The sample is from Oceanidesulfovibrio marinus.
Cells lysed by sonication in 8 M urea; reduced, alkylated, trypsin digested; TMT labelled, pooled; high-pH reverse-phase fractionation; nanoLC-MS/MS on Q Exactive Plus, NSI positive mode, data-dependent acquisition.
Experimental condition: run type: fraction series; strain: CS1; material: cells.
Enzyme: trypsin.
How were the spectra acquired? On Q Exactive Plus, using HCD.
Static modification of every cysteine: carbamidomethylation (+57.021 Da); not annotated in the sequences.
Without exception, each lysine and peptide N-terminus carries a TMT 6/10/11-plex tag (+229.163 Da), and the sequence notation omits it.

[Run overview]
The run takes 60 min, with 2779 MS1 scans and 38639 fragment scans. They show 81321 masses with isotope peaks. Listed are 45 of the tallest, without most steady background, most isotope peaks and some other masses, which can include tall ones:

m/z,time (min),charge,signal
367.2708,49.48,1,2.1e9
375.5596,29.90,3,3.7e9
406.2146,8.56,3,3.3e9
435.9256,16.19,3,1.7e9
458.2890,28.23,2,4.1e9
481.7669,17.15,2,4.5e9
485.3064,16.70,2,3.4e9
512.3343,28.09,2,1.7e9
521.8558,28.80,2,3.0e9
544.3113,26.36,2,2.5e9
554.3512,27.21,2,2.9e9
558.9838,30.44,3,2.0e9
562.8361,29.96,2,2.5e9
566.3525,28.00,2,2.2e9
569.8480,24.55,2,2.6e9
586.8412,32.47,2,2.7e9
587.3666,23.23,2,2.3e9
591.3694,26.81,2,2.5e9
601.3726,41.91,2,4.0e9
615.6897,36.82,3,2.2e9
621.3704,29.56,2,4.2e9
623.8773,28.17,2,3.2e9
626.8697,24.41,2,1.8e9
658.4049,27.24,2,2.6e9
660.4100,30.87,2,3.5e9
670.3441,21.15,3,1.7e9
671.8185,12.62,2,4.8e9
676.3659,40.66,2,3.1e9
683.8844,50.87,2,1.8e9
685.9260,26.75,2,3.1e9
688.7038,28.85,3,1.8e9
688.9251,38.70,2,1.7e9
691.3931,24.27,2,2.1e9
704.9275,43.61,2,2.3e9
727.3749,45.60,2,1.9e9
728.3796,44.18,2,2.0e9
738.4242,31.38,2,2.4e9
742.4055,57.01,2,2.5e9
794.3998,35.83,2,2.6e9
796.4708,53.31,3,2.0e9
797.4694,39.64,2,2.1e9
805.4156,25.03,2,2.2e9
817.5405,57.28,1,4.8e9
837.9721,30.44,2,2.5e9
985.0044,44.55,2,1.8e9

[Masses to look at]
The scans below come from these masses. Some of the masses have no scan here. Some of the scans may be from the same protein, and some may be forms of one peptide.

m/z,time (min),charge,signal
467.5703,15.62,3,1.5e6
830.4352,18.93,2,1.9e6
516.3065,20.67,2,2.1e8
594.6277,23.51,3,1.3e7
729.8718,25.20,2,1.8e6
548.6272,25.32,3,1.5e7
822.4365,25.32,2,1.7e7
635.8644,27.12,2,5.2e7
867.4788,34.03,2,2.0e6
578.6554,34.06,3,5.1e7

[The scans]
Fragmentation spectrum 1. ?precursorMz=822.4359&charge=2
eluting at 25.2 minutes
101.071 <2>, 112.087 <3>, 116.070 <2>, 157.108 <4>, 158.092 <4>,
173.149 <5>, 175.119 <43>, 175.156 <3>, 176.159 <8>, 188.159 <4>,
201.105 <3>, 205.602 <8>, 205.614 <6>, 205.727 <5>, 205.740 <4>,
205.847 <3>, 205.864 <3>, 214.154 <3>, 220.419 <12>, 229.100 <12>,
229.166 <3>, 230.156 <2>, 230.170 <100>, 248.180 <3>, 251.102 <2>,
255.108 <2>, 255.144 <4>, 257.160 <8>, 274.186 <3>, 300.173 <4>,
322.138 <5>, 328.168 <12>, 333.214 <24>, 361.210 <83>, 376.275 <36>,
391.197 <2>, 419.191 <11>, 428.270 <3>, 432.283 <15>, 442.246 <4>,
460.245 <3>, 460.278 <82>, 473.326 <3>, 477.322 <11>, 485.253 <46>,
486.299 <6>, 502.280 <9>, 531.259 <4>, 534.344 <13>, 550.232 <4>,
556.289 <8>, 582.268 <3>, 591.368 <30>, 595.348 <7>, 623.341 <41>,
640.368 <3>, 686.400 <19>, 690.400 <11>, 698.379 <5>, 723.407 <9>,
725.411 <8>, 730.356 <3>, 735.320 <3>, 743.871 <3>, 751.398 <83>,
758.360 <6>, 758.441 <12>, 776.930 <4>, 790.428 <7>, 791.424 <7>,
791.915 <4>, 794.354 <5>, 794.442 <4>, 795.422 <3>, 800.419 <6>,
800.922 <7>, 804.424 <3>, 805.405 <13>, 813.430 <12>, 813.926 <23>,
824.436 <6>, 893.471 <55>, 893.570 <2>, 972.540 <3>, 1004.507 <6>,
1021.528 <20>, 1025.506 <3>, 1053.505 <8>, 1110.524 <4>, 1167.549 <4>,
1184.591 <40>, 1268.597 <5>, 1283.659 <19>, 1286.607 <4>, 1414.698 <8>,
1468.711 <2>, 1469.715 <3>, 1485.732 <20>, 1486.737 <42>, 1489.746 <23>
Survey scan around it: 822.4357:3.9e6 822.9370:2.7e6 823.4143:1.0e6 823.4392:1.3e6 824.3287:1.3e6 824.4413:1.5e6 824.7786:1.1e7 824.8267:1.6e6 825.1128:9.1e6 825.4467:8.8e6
Interpreted peaks:
101.071	imm(Q)
230.170	cleaved tag
333.214	a1
361.210	b1
376.275	y1
391.197	int VYQ
432.283	a2
460.278	b2
477.322	y2
534.344	y3
591.368	y4
595.348	a3
623.341	b3
723.407	a4
751.398	b4
804.424	b5-H2O
805.405	b5-NH3
813.430	parent-H2O(2+)
813.926	parent-NH3(2+)
893.471	b6
1004.507	y8-NH3
1021.528	y8
1025.506	a7
1053.505	b7
1110.524	b8
1167.549	b9
1184.591	y9
1268.597	b10
1283.659	y10
Possible peptides:
  MVYQAACGGTK (secure)

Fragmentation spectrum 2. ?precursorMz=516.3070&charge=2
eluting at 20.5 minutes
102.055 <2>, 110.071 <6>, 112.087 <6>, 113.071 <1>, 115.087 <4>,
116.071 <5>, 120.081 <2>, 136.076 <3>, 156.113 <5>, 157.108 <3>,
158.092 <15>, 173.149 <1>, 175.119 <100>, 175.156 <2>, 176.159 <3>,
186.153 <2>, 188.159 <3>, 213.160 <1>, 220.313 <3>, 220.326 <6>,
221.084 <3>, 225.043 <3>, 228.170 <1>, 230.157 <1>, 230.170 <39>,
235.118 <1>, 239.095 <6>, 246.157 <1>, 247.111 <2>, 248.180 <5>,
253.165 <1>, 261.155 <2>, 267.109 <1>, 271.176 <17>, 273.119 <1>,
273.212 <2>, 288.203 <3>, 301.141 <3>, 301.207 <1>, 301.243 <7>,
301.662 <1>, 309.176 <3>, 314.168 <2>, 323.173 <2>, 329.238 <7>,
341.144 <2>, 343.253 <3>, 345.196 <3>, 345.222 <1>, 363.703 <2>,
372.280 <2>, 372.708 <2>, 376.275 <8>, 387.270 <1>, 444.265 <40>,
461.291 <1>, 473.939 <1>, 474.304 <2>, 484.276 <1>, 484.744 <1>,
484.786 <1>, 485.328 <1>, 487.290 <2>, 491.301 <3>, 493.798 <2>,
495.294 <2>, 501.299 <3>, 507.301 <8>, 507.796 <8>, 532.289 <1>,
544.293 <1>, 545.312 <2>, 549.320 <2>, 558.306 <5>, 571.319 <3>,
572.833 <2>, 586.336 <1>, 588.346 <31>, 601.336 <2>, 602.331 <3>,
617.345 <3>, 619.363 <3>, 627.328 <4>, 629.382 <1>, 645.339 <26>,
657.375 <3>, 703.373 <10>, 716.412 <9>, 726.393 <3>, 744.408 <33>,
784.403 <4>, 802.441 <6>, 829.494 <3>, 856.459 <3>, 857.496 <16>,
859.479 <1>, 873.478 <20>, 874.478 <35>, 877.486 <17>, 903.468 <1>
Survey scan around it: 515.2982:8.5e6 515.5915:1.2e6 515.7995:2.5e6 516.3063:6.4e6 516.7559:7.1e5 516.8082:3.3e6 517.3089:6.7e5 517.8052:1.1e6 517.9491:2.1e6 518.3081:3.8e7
Interpreted peaks:
112.087	imm(R-NH3)
157.108	y1-H2O
158.092	y1-NH3
175.119	y1
213.160	int VL
230.170	cleaved tag
271.176	y2-NH3
288.203	y2
301.243	a1
329.238	b1
387.270	y3
444.265	b2
474.304	y4
507.301	parent-H2O(2+)
507.796	parent-NH3(2+)
558.306	b3
571.319	y5-NH3
588.346	y5
617.345	a4
627.328	b4-H2O
645.339	b4
703.373	y6
716.412	a5
726.393	b5-H2O
744.408	b5
829.494	a6
857.496	b6
Possible peptides:
  VDNSVLR (secure)

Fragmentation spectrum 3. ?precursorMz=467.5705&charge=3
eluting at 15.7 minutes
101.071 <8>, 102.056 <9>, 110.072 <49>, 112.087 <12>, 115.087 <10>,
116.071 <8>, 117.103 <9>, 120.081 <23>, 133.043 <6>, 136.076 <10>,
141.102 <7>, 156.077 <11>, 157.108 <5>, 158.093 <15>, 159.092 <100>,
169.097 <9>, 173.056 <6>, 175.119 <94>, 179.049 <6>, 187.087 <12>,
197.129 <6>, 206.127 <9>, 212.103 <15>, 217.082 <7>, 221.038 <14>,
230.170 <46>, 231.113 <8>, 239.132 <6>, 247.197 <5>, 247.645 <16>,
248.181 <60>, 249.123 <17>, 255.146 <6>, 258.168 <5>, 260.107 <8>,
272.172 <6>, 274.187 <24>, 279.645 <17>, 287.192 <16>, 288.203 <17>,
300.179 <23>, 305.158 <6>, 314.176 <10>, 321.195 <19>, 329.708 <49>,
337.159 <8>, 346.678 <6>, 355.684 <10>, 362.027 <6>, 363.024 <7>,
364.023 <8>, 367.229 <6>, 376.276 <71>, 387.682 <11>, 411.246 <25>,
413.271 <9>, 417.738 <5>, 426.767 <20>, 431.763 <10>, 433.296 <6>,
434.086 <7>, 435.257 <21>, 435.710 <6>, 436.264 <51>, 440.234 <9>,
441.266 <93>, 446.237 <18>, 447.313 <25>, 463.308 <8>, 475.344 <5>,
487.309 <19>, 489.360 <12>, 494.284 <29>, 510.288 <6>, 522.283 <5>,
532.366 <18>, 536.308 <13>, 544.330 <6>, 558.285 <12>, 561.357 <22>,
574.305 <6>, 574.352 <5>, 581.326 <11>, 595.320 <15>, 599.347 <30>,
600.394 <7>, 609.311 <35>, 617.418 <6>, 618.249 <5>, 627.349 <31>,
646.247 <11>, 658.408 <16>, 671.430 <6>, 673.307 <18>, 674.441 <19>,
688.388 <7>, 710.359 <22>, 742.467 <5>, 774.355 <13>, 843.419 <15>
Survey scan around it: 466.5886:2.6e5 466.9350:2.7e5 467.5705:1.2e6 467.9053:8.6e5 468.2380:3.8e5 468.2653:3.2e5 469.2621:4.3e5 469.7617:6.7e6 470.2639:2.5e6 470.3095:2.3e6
Interpreted peaks:
110.072	imm(H)
112.087	imm(R-NH3)
157.108	y1-H2O
158.093	y1-NH3
159.092	imm(W)
175.119	y1
206.127	y3(2+)
230.170	cleaved tag
247.645	y4-CH4SO(2+)
274.187	y2
279.645	y4(2+)
287.192	b1
305.158	y5-CH4SO(2+)
337.159	y5(2+)
355.684	y6-CH4SO(2+)
387.682	y6(2+)
411.246	y3
413.271	a3
441.266	b3
446.237	parent-CH4SO(3+)
494.284	y4-CH4SO
558.285	y4
599.347	a4
609.311	y5-CH4SO
627.349	b4
673.307	y5
710.359	y6-CH4SO
774.355	y6
843.419	b6
Possible peptides:
  GPGWTDM[+15.9949]HVR (secure)

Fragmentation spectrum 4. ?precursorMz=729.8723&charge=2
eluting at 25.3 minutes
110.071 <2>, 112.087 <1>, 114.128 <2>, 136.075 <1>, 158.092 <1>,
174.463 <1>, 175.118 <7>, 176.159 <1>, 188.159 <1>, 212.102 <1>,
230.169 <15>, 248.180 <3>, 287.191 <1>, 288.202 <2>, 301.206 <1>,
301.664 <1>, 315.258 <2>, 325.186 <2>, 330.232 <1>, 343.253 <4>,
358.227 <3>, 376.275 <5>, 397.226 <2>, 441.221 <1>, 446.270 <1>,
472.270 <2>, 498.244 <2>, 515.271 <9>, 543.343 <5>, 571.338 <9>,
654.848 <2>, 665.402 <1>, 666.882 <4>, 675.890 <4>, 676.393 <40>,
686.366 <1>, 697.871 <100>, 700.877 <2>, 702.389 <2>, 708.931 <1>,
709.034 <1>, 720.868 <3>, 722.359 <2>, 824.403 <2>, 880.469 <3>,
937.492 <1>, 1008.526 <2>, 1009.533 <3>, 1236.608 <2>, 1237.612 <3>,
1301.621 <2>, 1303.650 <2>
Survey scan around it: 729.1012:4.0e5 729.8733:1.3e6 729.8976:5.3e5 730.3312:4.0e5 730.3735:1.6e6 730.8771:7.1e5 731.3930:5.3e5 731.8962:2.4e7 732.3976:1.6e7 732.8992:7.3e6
Interpreted peaks:
112.087	imm(R-NH3)
158.092	y1-NH3
175.118	y1
230.169	cleaved tag
287.191	b1
330.232	a2
358.227	b2
441.221	y3-NH3
472.270	b4
498.244	y4-NH3
515.271	y4
543.343	a5
571.338	b5
697.871	parent-CH4SO(2+)
720.868	parent-H2O(2+)
824.403	y7-CH4SO
880.469	b8-CH4SO
937.492	b9-CH4SO
Possible peptides:
  GAGGVPM[+15.9949]EGPWR (probable)

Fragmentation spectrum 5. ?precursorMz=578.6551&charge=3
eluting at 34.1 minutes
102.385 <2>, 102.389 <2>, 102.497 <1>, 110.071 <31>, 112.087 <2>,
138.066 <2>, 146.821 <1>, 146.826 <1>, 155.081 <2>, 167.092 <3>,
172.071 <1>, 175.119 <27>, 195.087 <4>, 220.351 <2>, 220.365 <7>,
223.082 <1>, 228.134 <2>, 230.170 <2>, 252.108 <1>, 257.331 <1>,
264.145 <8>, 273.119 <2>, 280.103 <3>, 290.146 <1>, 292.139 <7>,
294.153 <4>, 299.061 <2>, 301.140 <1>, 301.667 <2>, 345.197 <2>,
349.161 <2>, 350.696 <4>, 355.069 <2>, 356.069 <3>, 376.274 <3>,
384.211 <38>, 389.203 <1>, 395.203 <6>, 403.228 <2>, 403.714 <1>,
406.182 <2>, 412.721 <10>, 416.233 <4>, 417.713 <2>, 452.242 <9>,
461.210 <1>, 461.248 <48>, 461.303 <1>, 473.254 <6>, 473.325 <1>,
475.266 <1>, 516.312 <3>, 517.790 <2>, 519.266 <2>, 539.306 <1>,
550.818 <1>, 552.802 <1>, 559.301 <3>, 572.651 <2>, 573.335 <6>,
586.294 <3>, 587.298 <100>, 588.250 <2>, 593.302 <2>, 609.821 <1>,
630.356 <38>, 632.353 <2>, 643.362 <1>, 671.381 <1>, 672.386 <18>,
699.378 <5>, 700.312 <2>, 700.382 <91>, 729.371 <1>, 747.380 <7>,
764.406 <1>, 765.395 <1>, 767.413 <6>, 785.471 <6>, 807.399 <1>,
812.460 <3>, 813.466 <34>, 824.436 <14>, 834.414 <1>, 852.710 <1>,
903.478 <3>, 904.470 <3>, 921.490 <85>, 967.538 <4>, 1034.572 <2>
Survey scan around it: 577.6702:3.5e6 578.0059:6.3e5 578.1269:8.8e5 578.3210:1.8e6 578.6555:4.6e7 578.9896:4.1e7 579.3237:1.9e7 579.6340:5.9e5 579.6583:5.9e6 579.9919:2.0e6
Interpreted peaks:
110.071	imm(H)
112.087	imm(R-NH3)
155.081	int PG
167.092	int GH-CO
172.071	int GN
175.119	y1
195.087	int GH
228.134	int NL
230.170	cleaved tag
252.108	int GHG
273.119	y2-NH3
290.146	y2
292.139	int PGH
345.197	b1
349.161	int PGHG
384.211	y7(2+)
403.228	y3
403.714	y8-H2O(2+)
406.182	int PGHGG
412.721	y8(2+)
416.233	b2
452.242	y9-H2O(2+)
461.248	y9(2+)
473.254	b3
516.312	y4
517.790	y10(2+)
519.266	int PGHGGL
552.802	b9(2+)
559.301	a4
572.651	parent-H2O(3+)
573.335	y5
587.298	b4
609.821	b11(2+)
630.356	y6
672.386	a5
700.382	b5
767.413	y7
785.471	a6
813.466	b6
824.436	y8
903.478	y9-H2O
904.470	y9-NH3
921.490	y9
967.538	b8
1034.572	y10
Possible peptides:
  DAGNLLPGHGGLLDR (secure)

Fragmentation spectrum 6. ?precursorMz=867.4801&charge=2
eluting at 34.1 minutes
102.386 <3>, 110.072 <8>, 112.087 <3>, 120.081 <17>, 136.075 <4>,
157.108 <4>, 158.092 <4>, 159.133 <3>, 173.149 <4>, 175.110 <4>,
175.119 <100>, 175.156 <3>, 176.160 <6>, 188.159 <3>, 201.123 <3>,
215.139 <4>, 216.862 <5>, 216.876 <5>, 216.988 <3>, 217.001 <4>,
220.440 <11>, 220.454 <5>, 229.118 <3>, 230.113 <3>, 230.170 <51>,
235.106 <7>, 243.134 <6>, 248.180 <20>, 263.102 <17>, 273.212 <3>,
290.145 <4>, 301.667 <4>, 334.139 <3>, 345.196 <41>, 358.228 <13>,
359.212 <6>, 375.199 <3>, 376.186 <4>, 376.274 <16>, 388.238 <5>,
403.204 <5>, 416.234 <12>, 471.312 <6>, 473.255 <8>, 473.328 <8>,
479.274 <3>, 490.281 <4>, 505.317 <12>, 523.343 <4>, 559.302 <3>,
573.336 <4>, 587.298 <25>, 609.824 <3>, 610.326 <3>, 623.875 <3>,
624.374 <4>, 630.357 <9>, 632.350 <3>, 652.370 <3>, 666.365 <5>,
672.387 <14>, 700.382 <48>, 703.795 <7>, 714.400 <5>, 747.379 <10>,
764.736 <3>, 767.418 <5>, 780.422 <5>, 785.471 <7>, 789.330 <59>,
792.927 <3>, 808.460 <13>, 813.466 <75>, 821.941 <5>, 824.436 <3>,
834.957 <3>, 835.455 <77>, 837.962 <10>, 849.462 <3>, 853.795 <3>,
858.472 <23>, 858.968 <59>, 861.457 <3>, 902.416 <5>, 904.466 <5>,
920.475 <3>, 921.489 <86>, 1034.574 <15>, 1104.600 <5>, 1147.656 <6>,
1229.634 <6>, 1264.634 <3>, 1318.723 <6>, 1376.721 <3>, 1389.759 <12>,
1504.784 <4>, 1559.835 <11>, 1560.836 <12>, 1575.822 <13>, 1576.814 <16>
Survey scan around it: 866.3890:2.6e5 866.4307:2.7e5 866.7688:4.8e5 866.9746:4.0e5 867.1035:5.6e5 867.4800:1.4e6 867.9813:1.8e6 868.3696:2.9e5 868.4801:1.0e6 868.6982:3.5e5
The same neutral mass as scan 5, at another charge and at about the same time. The peaks in common include scan 5's y1, y2, y5, y6, y7, y8, y9 and y10.
Interpreted peaks:
110.072	imm(H)
112.087	imm(R-NH3)
157.108	y1-H2O
158.092	y1-NH3
175.119	y1
201.123	int LD-CO
229.118	int LD
230.170	cleaved tag
290.145	y2
345.196	b1
388.238	a2
416.234	b2
473.255	b3
559.302	a4
573.336	y5
587.298	b4
609.824	b11(2+)
610.326	b11(2+) 13C
630.357	y6
666.365	b12(2+)
672.387	a5
700.382	b5
714.400	b13-NH3(2+)
767.418	y7
780.422	b14(2+)
785.471	a6
813.466	b6
824.436	y8
858.472	parent-H2O(2+)
858.968	parent-NH3(2+)
904.466	y9-NH3
921.489	y9
1034.574	y10
1104.600	b9
1147.656	y11
1318.723	y13
1389.759	y14
1559.835	b14
1560.836	b14 13C
Possible peptides:
  DAGNLLPGHGGLLDR (secure)

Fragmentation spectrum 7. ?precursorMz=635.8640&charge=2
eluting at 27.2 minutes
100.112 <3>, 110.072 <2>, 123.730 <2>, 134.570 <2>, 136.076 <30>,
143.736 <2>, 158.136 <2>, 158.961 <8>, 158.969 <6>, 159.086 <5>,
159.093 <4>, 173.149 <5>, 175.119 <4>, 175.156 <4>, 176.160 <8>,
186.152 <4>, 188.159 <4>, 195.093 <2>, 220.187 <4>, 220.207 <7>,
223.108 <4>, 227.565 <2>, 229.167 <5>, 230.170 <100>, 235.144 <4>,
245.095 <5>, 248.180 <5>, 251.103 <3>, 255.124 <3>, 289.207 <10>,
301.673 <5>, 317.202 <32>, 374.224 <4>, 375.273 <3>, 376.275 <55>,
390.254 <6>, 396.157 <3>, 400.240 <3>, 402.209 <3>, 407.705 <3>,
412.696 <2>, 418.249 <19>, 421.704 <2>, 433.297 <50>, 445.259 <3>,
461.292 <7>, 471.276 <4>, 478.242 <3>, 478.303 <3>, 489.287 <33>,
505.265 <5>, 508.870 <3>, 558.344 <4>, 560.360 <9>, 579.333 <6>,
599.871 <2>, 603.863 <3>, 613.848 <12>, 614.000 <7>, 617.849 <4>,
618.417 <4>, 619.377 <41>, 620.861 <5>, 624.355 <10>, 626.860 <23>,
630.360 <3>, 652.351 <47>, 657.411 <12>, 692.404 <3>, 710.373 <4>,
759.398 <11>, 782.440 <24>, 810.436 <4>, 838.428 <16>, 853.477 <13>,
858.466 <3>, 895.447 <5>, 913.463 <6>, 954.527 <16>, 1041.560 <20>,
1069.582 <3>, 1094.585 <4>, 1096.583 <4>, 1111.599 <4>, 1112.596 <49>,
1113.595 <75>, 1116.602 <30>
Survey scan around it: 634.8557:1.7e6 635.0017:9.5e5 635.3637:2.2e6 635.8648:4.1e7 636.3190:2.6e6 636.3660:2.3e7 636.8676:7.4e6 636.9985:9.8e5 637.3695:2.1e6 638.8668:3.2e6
Interpreted peaks:
136.076	imm(Y)
159.093	imm(W)
230.170	cleaved tag
289.207	a1
317.202	b1
376.275	y1
390.254	a2
400.240	b2-H2O
418.249	b2
433.297	y2
461.292	a3
471.276	b3-H2O
489.287	b3
619.377	y3
624.355	a4
626.860	parent-H2O(2+)
652.351	b4
782.440	y4
810.436	a5
838.428	b5
853.477	y5
895.447	b6
954.527	y6
Possible peptides:
  STAYWGK (secure)

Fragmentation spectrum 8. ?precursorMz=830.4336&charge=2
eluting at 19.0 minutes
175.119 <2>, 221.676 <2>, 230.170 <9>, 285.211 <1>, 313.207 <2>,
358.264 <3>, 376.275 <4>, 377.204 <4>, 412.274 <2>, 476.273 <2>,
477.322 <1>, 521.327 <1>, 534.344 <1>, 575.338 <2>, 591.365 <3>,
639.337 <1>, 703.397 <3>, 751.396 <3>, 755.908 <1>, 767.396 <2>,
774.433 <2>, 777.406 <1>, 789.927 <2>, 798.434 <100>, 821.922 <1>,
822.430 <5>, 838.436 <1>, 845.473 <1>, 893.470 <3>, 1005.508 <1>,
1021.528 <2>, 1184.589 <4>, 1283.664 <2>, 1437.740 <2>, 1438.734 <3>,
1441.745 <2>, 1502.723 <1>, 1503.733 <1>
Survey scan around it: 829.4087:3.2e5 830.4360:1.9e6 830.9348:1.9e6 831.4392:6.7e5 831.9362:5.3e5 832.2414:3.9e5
Compared with scan 1, the neutral mass is about 16.00 Da heavier. Shared peaks include that scan's y1, y2, y3, y4, y8, y9 and y10. Moved by the same mass: that scan's b1 to 377.204, b2 to 476.273, b3 to 639.337, b4 to 767.396.
Interpreted peaks:
230.170	cleaved tag
358.264	y1-H2O
376.275	y1
377.204	b1
412.274	b2-CH4SO
476.273	b2
477.322	y2
534.344	y3
575.338	b3-CH4SO
591.365	y4
639.337	b3
703.397	b4-CH4SO
751.396	y5
767.396	b4
774.433	b5-CH4SO
798.434	parent-CH4SO(2+)
821.922	parent-NH3(2+)
822.430	y6
838.436	b5
845.473	b6-CH4SO
893.470	y7
1005.508	b7-CH4SO
1021.528	y8
1184.589	y9
1283.664	y10
Possible peptides:
  M[+15.9949]VYQAACGGTK (secure)

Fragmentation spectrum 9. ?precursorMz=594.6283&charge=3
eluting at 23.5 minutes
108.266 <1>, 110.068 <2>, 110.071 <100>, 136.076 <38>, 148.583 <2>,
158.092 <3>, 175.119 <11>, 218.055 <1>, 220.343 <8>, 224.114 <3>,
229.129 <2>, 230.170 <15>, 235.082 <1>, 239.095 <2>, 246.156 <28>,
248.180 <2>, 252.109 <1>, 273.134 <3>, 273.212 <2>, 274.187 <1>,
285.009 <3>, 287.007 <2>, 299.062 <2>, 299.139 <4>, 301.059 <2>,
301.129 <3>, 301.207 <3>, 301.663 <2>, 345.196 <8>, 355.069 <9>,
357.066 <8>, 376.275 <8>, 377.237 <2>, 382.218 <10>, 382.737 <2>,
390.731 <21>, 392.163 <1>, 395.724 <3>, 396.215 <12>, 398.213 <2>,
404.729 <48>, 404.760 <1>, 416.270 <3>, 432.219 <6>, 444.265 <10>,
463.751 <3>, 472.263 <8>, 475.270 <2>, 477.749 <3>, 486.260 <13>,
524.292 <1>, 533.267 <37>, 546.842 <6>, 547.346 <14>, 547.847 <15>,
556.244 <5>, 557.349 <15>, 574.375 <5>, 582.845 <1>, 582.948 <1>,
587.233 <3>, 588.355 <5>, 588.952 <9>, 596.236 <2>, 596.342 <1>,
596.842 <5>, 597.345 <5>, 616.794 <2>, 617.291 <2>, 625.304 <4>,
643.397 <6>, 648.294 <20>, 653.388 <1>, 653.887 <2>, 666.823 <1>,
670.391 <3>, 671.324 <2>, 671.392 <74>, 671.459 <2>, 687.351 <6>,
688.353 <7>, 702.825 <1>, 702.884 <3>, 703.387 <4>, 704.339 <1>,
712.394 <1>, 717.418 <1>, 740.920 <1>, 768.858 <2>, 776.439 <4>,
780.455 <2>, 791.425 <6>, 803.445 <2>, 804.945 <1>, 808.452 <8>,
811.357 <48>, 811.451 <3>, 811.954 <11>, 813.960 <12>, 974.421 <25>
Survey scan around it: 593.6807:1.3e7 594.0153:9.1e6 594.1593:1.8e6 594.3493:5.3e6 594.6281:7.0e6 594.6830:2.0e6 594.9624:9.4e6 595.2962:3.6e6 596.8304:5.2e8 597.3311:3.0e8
Interpreted peaks:
110.071	imm(H)
136.076	imm(Y)
158.092	y1-NH3
175.119	y1
224.114	int NH-CO
229.129	y2-NH3
230.170	cleaved tag
246.156	y2
252.109	int NH
273.134	int HY-CO
301.129	int HY
345.196	b1
395.724	b5-H2O(2+)
396.215	b5-NH3(2+)
404.729	b5(2+)
416.270	a2
432.219	y4
444.265	b2
477.749	b6-NH3(2+)
486.260	b6(2+)
533.267	y5
556.244	y9(2+)
557.349	b3
588.952	parent-NH3(3+)
616.794	b8-NH3(2+)
617.291	b8-NH3(2+) 13C
625.304	b8(2+)
643.397	a4
648.294	y6
666.823	b9-H2O(2+)
671.392	b4
704.339	b10(2+)
768.858	b11(2+)
780.455	a5
791.425	b5-NH3
808.452	b5
811.357	y7
974.421	y8
Possible peptides:
  DVLNHYYDTGEAR (secure)

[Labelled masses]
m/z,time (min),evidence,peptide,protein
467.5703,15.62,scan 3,GPGWTDM[+15.9949]HVR,UPF0182 protein E8L03_18500 (A0ABX6NJG3)
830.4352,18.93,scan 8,M[+15.9949]VYQAACGGTK,Dienelactone hydrolase domain-containing protein (A0ABX6NKX3)
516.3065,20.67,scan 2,VDNSVLR,Dienelactone hydrolase domain-containing protein (A0ABX6NKX3)
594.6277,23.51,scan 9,DVLNHYYDTGEAR,Dienelactone hydrolase domain-containing protein (A0ABX6NKX3)
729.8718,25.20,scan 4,GAGGVPM[+15.9949]EGPWR,UPF0182 protein E8L03_18500 (A0ABX6NJG3)
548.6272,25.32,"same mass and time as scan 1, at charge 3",MVYQAACGGTK,Dienelactone hydrolase domain-containing protein (A0ABX6NKX3)
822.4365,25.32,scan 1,MVYQAACGGTK,Dienelactone hydrolase domain-containing protein (A0ABX6NKX3)
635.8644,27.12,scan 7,STAYWGK,Dienelactone hydrolase domain-containing protein (A0ABX6NKX3)
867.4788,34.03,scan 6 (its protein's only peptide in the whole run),DAGNLLPGHGGLLDR,Phosphatidate cytidylyltransferase (A0ABX6NEW1) (rests on one peptide)
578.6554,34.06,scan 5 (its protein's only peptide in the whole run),DAGNLLPGHGGLLDR,Phosphatidate cytidylyltransferase (A0ABX6NEW1) (rests on one peptide)

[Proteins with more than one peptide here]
- Scans 1, 2, 7, 8 and 9: 4 peptides of Dienelactone hydrolase domain-containing protein (E8L03_17895, A0ABX6NKX3). These scans cover residues 230-242, 257-267 and 320-333 of its 406 residues.
- Scans 3 and 4: 2 peptides of UPF0182 protein E8L03_18500 (E8L03_18500, A0ABX6NJG3). These scans cover residues 292-301 and 571-582 of its 1039 residues.